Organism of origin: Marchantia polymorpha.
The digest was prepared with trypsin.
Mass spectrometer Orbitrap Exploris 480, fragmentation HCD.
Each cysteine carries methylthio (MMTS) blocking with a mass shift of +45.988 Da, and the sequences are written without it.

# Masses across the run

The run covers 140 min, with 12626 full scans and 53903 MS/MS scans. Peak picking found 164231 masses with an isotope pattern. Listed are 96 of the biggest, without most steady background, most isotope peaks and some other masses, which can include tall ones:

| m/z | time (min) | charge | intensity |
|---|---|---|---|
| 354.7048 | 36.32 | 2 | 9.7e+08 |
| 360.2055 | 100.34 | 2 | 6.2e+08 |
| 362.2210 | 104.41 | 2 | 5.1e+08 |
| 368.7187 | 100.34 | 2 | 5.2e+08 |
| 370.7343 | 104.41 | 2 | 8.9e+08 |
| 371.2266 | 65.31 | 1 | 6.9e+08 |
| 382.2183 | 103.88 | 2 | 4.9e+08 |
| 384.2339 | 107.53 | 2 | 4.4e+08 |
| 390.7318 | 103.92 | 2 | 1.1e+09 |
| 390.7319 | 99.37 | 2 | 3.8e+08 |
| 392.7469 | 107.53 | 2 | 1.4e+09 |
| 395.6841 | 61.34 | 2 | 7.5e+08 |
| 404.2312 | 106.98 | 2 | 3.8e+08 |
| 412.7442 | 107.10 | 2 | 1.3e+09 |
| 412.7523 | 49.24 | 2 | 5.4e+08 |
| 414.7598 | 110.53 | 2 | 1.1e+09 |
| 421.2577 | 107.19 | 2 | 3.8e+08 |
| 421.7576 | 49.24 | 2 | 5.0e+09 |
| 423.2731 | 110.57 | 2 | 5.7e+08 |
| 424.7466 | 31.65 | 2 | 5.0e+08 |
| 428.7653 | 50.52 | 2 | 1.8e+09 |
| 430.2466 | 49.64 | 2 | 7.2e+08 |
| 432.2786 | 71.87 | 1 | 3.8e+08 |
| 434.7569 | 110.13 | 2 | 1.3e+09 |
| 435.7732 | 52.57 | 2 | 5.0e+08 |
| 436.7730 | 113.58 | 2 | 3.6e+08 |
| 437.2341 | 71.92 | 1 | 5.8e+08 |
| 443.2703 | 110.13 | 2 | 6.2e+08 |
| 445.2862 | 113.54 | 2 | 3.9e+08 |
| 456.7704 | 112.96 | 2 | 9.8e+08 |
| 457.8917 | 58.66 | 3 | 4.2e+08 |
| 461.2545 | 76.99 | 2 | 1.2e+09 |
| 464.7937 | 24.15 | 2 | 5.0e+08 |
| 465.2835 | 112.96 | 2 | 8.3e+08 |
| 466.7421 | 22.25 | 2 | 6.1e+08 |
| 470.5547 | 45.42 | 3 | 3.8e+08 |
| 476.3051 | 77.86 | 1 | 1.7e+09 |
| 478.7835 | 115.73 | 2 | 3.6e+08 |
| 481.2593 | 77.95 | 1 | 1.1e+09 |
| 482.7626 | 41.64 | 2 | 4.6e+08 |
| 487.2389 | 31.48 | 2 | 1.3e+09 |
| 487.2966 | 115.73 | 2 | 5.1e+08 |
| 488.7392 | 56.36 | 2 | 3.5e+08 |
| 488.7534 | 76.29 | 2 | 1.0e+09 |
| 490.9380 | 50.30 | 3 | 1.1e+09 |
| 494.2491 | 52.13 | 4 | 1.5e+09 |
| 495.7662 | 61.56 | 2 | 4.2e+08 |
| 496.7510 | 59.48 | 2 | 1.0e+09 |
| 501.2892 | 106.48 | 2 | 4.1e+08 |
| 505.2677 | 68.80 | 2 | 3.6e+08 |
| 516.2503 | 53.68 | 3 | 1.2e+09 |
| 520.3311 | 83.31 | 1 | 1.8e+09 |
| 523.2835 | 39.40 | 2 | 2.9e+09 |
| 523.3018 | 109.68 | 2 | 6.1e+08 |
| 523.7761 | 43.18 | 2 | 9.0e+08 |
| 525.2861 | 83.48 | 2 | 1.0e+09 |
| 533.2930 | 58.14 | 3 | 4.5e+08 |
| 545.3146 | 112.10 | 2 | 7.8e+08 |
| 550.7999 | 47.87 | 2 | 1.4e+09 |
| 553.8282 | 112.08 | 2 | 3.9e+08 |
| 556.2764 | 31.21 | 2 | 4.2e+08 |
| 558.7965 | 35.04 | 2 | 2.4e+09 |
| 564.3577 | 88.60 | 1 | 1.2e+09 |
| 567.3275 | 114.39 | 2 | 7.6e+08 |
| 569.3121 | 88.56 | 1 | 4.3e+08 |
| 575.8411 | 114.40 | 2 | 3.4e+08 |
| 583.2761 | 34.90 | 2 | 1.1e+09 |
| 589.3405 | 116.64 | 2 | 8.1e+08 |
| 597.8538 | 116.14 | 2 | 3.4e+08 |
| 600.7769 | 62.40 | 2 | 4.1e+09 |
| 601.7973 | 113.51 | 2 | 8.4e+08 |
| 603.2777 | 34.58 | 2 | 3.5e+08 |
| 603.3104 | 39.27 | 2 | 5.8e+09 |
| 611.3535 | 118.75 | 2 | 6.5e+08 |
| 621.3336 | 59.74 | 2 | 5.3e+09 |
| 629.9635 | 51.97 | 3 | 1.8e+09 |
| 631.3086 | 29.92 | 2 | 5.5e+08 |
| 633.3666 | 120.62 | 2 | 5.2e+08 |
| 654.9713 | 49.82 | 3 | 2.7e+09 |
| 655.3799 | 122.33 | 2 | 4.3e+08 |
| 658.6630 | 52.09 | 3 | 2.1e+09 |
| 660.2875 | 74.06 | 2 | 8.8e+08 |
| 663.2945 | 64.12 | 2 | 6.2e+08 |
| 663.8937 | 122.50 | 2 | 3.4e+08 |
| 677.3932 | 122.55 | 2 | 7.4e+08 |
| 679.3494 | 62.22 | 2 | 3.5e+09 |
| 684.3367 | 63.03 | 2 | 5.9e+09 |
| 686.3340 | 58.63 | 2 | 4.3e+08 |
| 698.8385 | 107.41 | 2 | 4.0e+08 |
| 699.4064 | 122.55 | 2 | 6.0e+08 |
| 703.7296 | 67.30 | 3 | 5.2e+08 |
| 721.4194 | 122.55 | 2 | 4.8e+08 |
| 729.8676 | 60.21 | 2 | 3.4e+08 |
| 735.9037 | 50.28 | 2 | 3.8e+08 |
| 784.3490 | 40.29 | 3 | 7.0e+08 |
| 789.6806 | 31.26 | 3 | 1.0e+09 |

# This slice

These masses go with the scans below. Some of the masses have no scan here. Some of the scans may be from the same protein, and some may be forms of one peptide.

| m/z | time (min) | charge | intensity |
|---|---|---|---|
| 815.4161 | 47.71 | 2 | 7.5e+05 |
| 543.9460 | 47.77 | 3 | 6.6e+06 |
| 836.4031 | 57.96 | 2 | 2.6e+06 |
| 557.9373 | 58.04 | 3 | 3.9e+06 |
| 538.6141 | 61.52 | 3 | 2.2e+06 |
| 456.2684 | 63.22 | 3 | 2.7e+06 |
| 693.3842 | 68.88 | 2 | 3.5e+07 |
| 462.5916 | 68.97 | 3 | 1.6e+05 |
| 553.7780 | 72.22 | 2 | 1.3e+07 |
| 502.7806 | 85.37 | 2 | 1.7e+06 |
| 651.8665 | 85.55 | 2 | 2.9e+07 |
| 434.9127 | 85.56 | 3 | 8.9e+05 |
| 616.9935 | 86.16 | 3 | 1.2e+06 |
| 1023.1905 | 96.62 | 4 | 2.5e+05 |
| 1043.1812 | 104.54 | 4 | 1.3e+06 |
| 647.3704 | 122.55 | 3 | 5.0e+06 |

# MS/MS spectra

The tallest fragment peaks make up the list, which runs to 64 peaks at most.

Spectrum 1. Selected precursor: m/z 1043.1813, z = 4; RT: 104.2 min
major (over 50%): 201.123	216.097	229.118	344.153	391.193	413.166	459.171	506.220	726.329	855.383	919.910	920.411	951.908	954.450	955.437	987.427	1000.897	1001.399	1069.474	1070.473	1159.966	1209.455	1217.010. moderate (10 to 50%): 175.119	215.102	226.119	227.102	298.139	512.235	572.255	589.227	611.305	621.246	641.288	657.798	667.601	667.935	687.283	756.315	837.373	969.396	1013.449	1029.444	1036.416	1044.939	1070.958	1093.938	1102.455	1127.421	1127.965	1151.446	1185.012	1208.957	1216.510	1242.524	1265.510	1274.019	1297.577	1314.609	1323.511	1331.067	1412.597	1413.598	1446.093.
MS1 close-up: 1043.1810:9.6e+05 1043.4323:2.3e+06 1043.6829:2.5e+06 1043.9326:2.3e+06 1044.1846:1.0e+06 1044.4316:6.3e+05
Fragment ions: 175.119 is y1; 391.193 is y3; 506.220 is y4; 621.246 is y5; 1127.421 is y9; 1000.897 is y16 2+; 667.601 is y16 3+; 1036.416 is y17 2+; 1093.938 is y18 2+; 1151.446 is y19 2+; 1208.957 is y20 2+; 216.097 is b2; 344.153 is b3; 641.288 is b6; 756.315 is b7; 855.383 is b8; 954.450 is b9; 1069.474 is b10; 1297.577 is b12; 1029.444 is y9-H3PO4; 657.798 is y11-H3PO4 2+; 951.908 is y16-H3PO4 2+; 987.427 is y17-H3PO4 2+; 1044.939 is y18-H3PO4 2+; 1102.455 is y19-H3PO4 2+; 1159.966 is y20-H3PO4 2+; 1216.510 is y21-H3PO4 2+; 1274.019 is y22-H3PO4 2+; 837.373 is b8-H2O; 201.123 is internal DI-CO; 215.102 is internal DV; 226.119 is internal QP; 227.102 is internal PE; 229.118 is internal DI; 298.139 is internal PEA; 413.166 is internal PEAD; 459.171 is internal DIDD; 512.235 is internal PEADV; 589.227 is internal PQTM[Oxidation]D; 611.305 is internal PEADVV; 667.935 is y16 3+ iso1; 1001.399 is y16 2+ iso1; 1070.473 is b10 iso1; 1209.455 is y20 2+ iso1; 1217.010 is y21-H3PO4 2+ iso1
Potential peptides:
#1 SQQPEADVVDIDDLDLDDDAPQTM[Oxidation]DERPES[Phospho]IDDSER | 0.95

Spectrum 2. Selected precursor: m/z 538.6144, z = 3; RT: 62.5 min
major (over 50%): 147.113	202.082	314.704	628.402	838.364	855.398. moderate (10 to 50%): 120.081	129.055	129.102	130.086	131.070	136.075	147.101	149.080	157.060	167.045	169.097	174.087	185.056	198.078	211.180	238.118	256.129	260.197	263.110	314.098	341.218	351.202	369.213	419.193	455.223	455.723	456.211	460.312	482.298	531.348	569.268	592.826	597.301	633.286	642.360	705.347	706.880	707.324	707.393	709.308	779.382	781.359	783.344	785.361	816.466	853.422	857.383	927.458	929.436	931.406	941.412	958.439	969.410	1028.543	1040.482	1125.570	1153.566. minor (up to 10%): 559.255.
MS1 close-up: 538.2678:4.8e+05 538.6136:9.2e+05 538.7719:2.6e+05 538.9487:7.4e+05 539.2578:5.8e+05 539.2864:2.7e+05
Fragment ions: 147.113 is y1; 260.197 is y2; 460.312 is y4; 531.348 is y5; 628.402 is y6; 314.704 is y6 2+; 816.466 is y8; 1028.543 is y10; 592.826 is y11 2+; 642.360 is y12 2+; 706.880 is y13 2+; 202.082 is b2; 855.398 is b8; 129.102 is y1-H2O; 130.086 is y1-NH3; 185.056 is b2-NH3; 314.098 is b3-NH3; 569.268 is b5-NH3; 838.364 is b8-NH3; 419.193 is b8-H2O 2+; 969.410 is b9-NH3; 174.087 is a2; 169.097 is internal PA; 238.118 is internal PAS-H2O; 256.129 is internal PAS; 369.213 is internal PASL; 482.298 is internal PASLI
Potential peptides:
#1 SNEVRPN[Deamidated]GMPASLIK | 0.95

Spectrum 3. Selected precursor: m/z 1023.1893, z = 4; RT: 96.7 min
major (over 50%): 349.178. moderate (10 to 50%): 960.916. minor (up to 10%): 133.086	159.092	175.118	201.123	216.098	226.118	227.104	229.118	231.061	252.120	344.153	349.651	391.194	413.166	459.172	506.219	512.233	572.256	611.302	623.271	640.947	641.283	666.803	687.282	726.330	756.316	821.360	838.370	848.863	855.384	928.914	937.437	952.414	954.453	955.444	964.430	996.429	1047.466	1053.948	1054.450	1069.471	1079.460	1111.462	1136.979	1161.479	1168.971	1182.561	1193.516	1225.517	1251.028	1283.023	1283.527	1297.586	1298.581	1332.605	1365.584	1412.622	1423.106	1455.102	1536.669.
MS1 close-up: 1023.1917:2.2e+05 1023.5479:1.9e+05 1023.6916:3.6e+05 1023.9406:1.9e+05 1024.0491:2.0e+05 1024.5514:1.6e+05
Compared with scan 1, the neutral mass is about 79.97 Da lighter. Shared peaks include scan 1's b7, b8, b9, b10, b12, y1, y3 and y4. Shifted by that mass, divided by the ion's charge: scan 1's y9 to 1047.466, y16 2+ to 960.916, y16 3+ to 640.947, y17 2+ to 996.429, y18 2+ to 1053.948.
Fragment ions: 175.118 is y1; 391.194 is y3; 506.219 is y4; 821.360 is y7; 1047.466 is y9; 1332.605 is y11; 666.803 is y11 2+; 960.916 is y16 2+; 640.947 is y16 3+; 996.429 is y17 2+; 1053.948 is y18 2+; 1111.462 is y19 2+; 1168.971 is y20 2+; 1225.517 is y21 2+; 1283.023 is y22 2+; 216.098 is b2; 344.153 is b3; 641.283 is b6; 756.316 is b7; 855.384 is b8; 954.453 is b9; 1069.471 is b10; 1182.561 is b11; 1297.586 is b12; 1412.622 is b13; 928.914 is y16-CH4SO 2+; 952.414 is y16-NH3 2+; 964.430 is y17-CH4SO 2+; 1079.460 is y19-CH4SO 2+; 1136.979 is y20-CH4SO 2+; 1193.516 is y21-CH4SO 2+; 1251.028 is y22-CH4SO 2+; 623.271 is b6-H2O; 838.370 is b8-NH3; 937.437 is b9-NH3; 413.166 is internal PEAD; 459.172 is internal DIDD; 512.233 is internal PEADV; 611.302 is internal PEADVV; 1054.450 is y18 2+ iso1; 1283.527 is y22 2+ iso1; 1298.581 is b12 iso1
Potential peptides:
#1 SQQPEADVVDIDDLDLDDDAPQTM[Oxidation]DERPESIDDSER | 0.99

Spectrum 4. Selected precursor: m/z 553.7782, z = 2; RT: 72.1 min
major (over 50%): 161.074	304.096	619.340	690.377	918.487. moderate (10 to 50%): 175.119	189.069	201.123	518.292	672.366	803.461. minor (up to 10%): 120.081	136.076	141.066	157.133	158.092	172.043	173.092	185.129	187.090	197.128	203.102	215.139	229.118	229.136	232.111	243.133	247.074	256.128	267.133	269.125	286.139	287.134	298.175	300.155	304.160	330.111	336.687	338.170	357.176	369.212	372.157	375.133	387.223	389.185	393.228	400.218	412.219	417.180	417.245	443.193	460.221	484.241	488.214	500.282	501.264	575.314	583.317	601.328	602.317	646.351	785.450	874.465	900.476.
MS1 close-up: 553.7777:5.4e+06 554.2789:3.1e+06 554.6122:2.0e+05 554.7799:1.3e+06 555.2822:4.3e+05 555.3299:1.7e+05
Fragment ions: 175.119 is y1; 304.160 is y2; 417.245 is y3; 518.292 is y4; 619.340 is y5; 690.377 is y6; 803.461 is y7; 918.487 is y8; 189.069 is b2; 304.096 is b3; 417.180 is b4; 488.214 is b5; 158.092 is y1-NH3; 287.134 is y2-NH3; 400.218 is y3-NH3; 500.282 is y4-H2O; 501.264 is y4-NH3; 601.328 is y5-H2O; 602.317 is y5-NH3; 672.366 is y6-H2O; 336.687 is y6-H2O 2+; 785.450 is y7-H2O; 393.228 is y7-H2O 2+; 900.476 is y8-H2O; 161.074 is a2; 389.185 is a4; 460.221 is a5; 157.133 is internal LA-CO; 173.092 is internal AT; 185.129 is internal LA; 197.128 is internal TL-H2O; 201.123 is internal DL-CO; 203.102 is internal TT; 215.139 is internal TL; 229.118 is internal DL; 243.133 is internal LE; 247.074 is internal MD; 300.155 is internal DLA; 387.223 is internal LATT
Potential peptides:
#1 GMDLATTLER | 0.99

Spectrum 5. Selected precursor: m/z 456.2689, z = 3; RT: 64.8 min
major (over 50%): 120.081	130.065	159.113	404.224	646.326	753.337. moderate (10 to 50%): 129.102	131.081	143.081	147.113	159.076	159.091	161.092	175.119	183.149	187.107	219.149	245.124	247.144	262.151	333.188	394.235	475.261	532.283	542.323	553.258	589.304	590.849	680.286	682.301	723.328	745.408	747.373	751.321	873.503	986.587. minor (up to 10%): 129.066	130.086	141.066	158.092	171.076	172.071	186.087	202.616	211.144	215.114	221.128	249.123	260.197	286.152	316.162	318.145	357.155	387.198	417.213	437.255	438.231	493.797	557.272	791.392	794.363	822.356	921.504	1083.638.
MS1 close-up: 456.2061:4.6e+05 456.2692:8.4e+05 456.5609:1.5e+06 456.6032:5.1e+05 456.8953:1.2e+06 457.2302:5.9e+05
Fragment ions: 147.113 is y1; 260.197 is y2; 745.408 is y6; 873.503 is y7; 437.255 is y7 2+; 986.587 is y8; 493.797 is y8 2+; 1083.638 is y9; 542.323 is y9 2+; 590.849 is y10 2+; 394.235 is y10 3+; 187.107 is b2; 129.102 is y1-H2O; 130.086 is y1-NH3; 159.113 is a2
Potential peptides:
#1 SVPPLKDELQLK | 0.99

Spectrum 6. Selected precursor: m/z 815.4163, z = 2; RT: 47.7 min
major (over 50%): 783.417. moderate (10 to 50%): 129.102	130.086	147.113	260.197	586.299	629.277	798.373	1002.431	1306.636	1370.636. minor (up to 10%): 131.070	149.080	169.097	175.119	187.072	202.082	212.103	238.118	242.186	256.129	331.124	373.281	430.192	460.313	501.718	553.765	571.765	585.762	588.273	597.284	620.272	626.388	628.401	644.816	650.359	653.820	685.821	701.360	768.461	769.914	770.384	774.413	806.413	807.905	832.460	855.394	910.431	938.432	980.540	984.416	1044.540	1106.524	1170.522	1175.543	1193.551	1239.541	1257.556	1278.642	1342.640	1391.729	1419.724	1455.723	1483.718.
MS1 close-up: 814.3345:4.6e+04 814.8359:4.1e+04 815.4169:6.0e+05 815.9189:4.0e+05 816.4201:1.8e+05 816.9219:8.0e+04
Compared with scan 2, the neutral mass is about 16.00 Da heavier. Shared peaks include scan 2's b2, b8, y1, y2, y4 and y6. Moved by the same mass, divided by the ion's charge: scan 2's y8 to 832.460, y10 to 1044.540, y12 2+ to 650.359.
Fragment ions: 147.113 is y1; 260.197 is y2; 373.281 is y3; 460.313 is y4; 628.401 is y6; 832.460 is y8; 1044.540 is y10; 650.359 is y12 2+; 202.082 is b2; 331.124 is b3; 430.192 is b4; 586.299 is b5; 798.373 is b7; 855.394 is b8; 1002.431 is b9; 501.718 is b9 2+; 1170.522 is b11; 585.762 is b11 2+; 1257.556 is b12; 629.277 is b12 2+; 1370.636 is b13; 685.821 is b13 2+; 1483.718 is b14; 129.102 is y1-H2O; 130.086 is y1-NH3; 242.186 is y2-H2O; 768.461 is y8-CH4SO; 980.540 is y10-CH4SO; 938.432 is b9-CH4SO; 984.416 is b9-H2O; 1106.524 is b11-CH4SO; 1193.551 is b12-CH4SO; 1239.541 is b12-H2O; 620.272 is b12-H2O 2+; 1306.636 is b13-CH4SO; 1419.724 is b14-CH4SO; 1342.640 is a13; 1455.723 is a14; 783.417 is precursor-CH4SO 2+; 806.413 is precursor-H2O 2+; 169.097 is internal PA; 238.118 is internal PAS-H2O; 256.129 is internal PAS
Potential peptides:
#1 SNEVRPN[Deamidated]GM[Oxidation]PASLIK | 0.99

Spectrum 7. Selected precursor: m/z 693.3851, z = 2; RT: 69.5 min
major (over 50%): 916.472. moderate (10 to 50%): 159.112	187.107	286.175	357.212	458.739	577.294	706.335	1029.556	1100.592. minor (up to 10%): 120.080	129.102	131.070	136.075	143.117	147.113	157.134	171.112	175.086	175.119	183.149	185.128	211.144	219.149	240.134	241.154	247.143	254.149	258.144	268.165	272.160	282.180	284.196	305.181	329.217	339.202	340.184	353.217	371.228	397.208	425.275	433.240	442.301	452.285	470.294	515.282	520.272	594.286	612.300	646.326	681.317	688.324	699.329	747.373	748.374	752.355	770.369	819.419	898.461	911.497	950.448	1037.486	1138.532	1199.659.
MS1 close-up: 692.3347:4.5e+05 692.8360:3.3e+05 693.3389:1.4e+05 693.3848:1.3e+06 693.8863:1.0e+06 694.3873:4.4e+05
Fragment ions: 147.113 is y1; 305.181 is y3; 433.240 is y4; 520.272 is y5; 577.294 is y6; 706.335 is y7; 819.419 is y8; 916.472 is y9; 458.739 is y9 2+; 1029.556 is y10; 515.282 is y10 2+; 1100.592 is y11; 1199.659 is y12; 187.107 is b2; 286.175 is b3; 357.212 is b4; 470.294 is b5; 129.102 is y1-H2O; 688.324 is y7-H2O; 898.461 is y9-H2O; 268.165 is b3-H2O; 339.202 is b4-H2O; 452.285 is b5-H2O; 159.112 is a2; 329.217 is a4; 442.301 is a5; 143.117 is internal VA-CO; 157.134 is internal AL-CO; 171.112 is internal VA; 183.149 is internal LP-CO; 185.128 is internal AL; 211.144 is internal LP; 282.180 is internal ALP; 284.196 is internal VAL; 340.184 is internal PLE; 397.208 is internal PLEG; 612.300 is internal PLEGSQ
Potential peptides:
#1 SVVALPLEGSQSAK | 0.99

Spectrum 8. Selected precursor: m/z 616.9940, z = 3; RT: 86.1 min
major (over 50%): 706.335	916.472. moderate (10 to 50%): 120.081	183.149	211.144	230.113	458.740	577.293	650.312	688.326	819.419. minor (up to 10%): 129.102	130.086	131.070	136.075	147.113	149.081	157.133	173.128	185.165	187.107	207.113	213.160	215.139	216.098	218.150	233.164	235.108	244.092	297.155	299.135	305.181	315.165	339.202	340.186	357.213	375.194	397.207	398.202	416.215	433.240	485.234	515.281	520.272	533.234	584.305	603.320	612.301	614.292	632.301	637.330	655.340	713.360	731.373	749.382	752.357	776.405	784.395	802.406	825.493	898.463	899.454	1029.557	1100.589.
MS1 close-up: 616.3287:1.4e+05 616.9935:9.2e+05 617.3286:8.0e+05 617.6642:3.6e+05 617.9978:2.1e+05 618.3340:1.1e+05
Against scan 7, this peptide measures about 463.20 Da heavier. Shared peaks include scan 7's y6, y7, y8, y9, y9 2+, y10, y10 2+ and y11. Shifted by that mass: scan 7's b2 to 650.312 (b6 here), b3 to 749.382 (b7 here).
Fragment ions: 147.113 is y1; 218.150 is y2; 305.181 is y3; 433.240 is y4; 520.272 is y5; 577.293 is y6; 706.335 is y7; 819.419 is y8; 916.472 is y9; 458.740 is y9 2+; 1029.557 is y10; 515.281 is y10 2+; 1100.589 is y11; 235.108 is b2; 650.312 is b6; 749.382 is b7; 129.102 is y1-H2O; 130.086 is y1-NH3; 416.215 is y4-NH3; 688.326 is y7-H2O; 898.463 is y9-H2O; 899.454 is y9-NH3; 533.234 is b5-H2O; 632.301 is b6-H2O; 731.373 is b7-H2O; 802.406 is b8-H2O; 207.113 is a2; 183.149 is internal LP-CO; 187.107 is internal SV; 211.144 is internal LP; 216.098 is internal QS; 230.113 is internal TQ; 297.155 is internal QSV-H2O; 315.165 is internal QSV; 340.186 is internal PLE; 357.213 is internal SVVA; 397.207 is internal PLEG; 612.301 is internal PLEGSQ; 120.081 is Imm-F
Potential peptides:
#1 FSTQSVVALPLEGSQSAK | 0.99

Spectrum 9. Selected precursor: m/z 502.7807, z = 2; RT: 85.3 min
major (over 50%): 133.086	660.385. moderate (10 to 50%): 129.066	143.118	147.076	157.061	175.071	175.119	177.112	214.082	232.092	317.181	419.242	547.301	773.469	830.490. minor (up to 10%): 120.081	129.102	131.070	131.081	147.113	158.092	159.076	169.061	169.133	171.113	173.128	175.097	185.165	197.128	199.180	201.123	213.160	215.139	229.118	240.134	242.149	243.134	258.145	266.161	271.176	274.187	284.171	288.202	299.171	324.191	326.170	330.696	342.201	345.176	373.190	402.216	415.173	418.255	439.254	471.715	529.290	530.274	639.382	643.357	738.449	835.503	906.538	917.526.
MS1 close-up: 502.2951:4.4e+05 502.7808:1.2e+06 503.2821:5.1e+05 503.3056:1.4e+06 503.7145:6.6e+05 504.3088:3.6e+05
Fragment ions: 175.119 is y1; 288.202 is y2; 419.242 is y3; 547.301 is y4; 660.385 is y5; 330.696 is y5 2+; 773.469 is y6; 830.490 is y7; 917.526 is y8; 175.071 is b2; 232.092 is b3; 345.176 is b4; 158.092 is y1-NH3; 271.176 is y2-NH3; 402.216 is y3-NH3; 529.290 is y4-H2O; 530.274 is y4-NH3; 643.357 is y5-NH3; 157.061 is b2-H2O; 214.082 is b3-H2O; 147.076 is a2; 317.181 is a4; 143.118 is internal GL-CO; 171.113 is internal GL; 240.134 is internal SGL-H2O; 242.149 is internal LQ; 258.145 is internal SGL; 373.190 is internal LQM
Potential peptides:
#1 SSGLLQMLR | 0.99

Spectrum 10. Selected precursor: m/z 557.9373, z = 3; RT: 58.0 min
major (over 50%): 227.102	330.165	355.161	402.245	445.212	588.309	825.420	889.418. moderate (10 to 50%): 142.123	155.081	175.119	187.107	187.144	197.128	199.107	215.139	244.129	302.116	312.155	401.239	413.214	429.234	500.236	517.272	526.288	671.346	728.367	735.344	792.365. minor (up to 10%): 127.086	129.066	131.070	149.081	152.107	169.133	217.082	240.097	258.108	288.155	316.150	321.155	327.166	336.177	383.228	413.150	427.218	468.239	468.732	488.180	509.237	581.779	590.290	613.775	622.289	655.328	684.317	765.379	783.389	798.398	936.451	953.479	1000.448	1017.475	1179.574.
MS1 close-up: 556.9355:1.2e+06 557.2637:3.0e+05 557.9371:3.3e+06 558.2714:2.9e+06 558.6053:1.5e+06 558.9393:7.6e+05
Fragment ions: 175.119 is y1; 402.245 is y4; 517.272 is y5; 588.309 is y6; 735.344 is y7; 792.365 is y8; 889.418 is y9; 445.212 is y9 2+; 1017.475 is y10; 509.237 is y10 2+; 622.289 is y12 2+; 215.139 is b2; 330.165 is b3; 429.234 is b4; 526.288 is b5; 655.328 is b6; 783.389 is b7; 671.346 is y7-CH4SO; 728.367 is y8-CH4SO; 825.420 is y9-CH4SO; 413.214 is y9-CH4SO 2+; 953.479 is y10-CH4SO; 1000.448 is y10-NH3; 1179.574 is y12-CH4SO; 590.290 is y12-CH4SO 2+; 613.775 is y12-NH3 2+; 197.128 is b2-H2O; 312.155 is b3-H2O; 765.379 is b7-H2O; 187.144 is a2; 401.239 is a4; 127.086 is internal PG-CO; 155.081 is internal PG; 199.107 is internal PE-CO; 217.082 is internal TD; 227.102 is internal PE; 240.097 is internal EQ-H2O; 258.108 is internal EQ; 302.116 is internal PGM[Oxidation]; 316.150 is internal TDV; 355.161 is internal PEQ; 488.180 is internal PGM[Oxidation]AD
Potential peptides:
#1 LTDVPEQPGM[Oxidation]ADGGLR | 0.99

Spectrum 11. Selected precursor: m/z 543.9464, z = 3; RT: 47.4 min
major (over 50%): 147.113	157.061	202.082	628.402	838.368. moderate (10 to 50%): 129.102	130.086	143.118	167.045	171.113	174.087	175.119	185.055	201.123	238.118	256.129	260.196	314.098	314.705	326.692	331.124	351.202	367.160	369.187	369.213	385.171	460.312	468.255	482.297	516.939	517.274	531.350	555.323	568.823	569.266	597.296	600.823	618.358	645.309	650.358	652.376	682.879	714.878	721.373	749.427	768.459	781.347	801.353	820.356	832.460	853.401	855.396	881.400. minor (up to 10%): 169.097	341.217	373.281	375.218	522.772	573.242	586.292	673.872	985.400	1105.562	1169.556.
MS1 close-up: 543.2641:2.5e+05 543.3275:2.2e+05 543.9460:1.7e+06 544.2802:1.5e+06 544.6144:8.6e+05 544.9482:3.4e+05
Same neutral mass as scan 6, in a different charge state and at about the same time. Recurring here: that scan's b8, y1, y2, y3, y4, y6, y8 and y12 2+.
Fragment ions: 147.113 is y1; 260.196 is y2; 373.281 is y3; 460.312 is y4; 531.350 is y5; 628.402 is y6; 314.705 is y6 2+; 832.460 is y8; 522.772 is y10 2+; 600.823 is y11 2+; 650.358 is y12 2+; 714.878 is y13 2+; 202.082 is b2; 331.124 is b3; 586.292 is b5; 855.396 is b8; 129.102 is y1-H2O; 130.086 is y1-NH3; 768.459 is y8-CH4SO; 568.823 is y11-CH4SO 2+; 618.358 is y12-CH4SO 2+; 682.879 is y13-CH4SO 2+; 185.055 is b2-NH3; 314.098 is b3-NH3; 569.266 is b5-NH3; 781.347 is b7-NH3; 838.368 is b8-NH3; 985.400 is b9-NH3; 174.087 is a2; 169.097 is internal PA; 201.123 is internal SL; 238.118 is internal PAS-H2O; 256.129 is internal PAS; 369.187 is internal RPN[Deamidated]; 369.213 is internal PASL; 468.255 is internal VRPN[Deamidated]; 482.297 is internal PASLI
Potential peptides:
#1 SNEVRPN[Deamidated]GM[Oxidation]PASLIK | 0.90

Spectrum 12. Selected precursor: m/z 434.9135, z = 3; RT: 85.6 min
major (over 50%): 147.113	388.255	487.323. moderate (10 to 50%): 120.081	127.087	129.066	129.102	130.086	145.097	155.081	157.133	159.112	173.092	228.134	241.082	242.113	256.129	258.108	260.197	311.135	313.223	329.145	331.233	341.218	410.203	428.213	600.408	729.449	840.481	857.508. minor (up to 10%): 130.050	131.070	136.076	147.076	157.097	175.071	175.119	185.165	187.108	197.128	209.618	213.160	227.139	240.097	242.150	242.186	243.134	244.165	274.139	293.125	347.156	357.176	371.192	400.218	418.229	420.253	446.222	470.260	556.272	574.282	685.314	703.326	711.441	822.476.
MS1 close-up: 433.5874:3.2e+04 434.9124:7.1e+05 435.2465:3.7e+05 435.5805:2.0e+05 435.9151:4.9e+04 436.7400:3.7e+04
Fragment ions: 147.113 is y1; 260.197 is y2; 331.233 is y3; 388.255 is y4; 487.323 is y5; 244.165 is y5 2+; 600.408 is y6; 729.449 is y7; 857.508 is y8; 173.092 is b2; 347.156 is b4; 446.222 is b5; 574.282 is b6; 703.326 is b7; 129.102 is y1-H2O; 130.086 is y1-NH3; 242.186 is y2-H2O; 313.223 is y3-H2O; 711.441 is y7-H2O; 840.481 is y8-NH3; 420.253 is y8-H2O 2+; 155.081 is b2-H2O; 242.113 is b3-H2O; 329.145 is b4-H2O; 428.213 is b5-H2O; 556.272 is b6-H2O; 685.314 is b7-H2O; 145.097 is a2; 418.229 is a5; 129.066 is internal GA; 147.076 is internal SS-CO; 157.097 is internal VG; 159.112 is internal SV-CO; 175.071 is internal SS; 185.165 is internal LV-CO; 187.108 is internal SV; 213.160 is internal LV; 228.134 is internal VQ; 240.097 is internal QE-H2O; 242.150 is internal GAL; 243.134 is internal EL; 256.129 is internal SSV-H2O; 258.108 is internal QE; 274.139 is internal SSV; 341.218 is internal LVGA; 357.176 is internal VQE; 371.192 is internal QEL; 470.260 is internal VQEL
Potential peptides:
#1 ATSSVQELVGALK | 0.99

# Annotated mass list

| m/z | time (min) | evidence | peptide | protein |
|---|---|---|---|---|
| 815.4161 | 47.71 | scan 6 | SNEVRPN[Deamidated]GM[Oxidation]PASLIK | non-specific serine/threonine protein kinase (A0A176WSA1) |
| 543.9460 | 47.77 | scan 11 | SNEVRPN[Deamidated]GM[Oxidation]PASLIK | non-specific serine/threonine protein kinase (A0A176WSA1) |
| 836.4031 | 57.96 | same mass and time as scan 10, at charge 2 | LTDVPEQPGM[Oxidation]ADGGLR | non-specific serine/threonine protein kinase (A0A176WSA1) |
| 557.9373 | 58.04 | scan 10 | LTDVPEQPGM[Oxidation]ADGGLR | non-specific serine/threonine protein kinase (A0A176WSA1) |
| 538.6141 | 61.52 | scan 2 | SNEVRPN[Deamidated]GMPASLIK | non-specific serine/threonine protein kinase (A0A176WSA1) |
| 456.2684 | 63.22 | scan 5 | SVPPLKDELQLK | non-specific serine/threonine protein kinase (A0A176WSA1) |
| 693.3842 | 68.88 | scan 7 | SVVALPLEGSQSAK | non-specific serine/threonine protein kinase (A0A176WSA1) |
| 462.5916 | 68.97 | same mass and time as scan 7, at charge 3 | SVVALPLEGSQSAK | non-specific serine/threonine protein kinase (A0A176WSA1) |
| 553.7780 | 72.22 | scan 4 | GMDLATTLER | non-specific serine/threonine protein kinase (A0A176WSA1) |
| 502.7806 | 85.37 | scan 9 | SSGLLQMLR | non-specific serine/threonine protein kinase (A0A176WSA1) |
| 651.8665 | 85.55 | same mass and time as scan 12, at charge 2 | ATSSVQELVGALK | non-specific serine/threonine protein kinase (A0A176WSA1) |
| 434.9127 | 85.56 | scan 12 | ATSSVQELVGALK | non-specific serine/threonine protein kinase (A0A176WSA1) |
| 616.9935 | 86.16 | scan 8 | FSTQSVVALPLEGSQSAK | non-specific serine/threonine protein kinase (A0A176WSA1) |
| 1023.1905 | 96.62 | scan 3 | SQQPEADVVDIDDLDLDDDAPQTM[Oxidation]DERPESIDDSER | non-specific serine/threonine protein kinase (A0A176WSA1) |
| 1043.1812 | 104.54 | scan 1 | SQQPEADVVDIDDLDLDDDAPQTM[Oxidation]DERPES[Phospho]IDDSER | non-specific serine/threonine protein kinase (A0A176WSA1) |
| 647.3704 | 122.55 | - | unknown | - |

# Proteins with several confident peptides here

- Scans 1, 2, 3, 4, 5, 6, 7, 8, 9, 10, 11 and 12: 9 peptides of non-specific serine/threonine protein kinase (AXG93_2587s1380, A0A176WSA1). These scans cover residues 403-417, 426-438, 458-469, 474-491, 502-517, 525-533, 537-572 and 579-588 of its 1115 residues.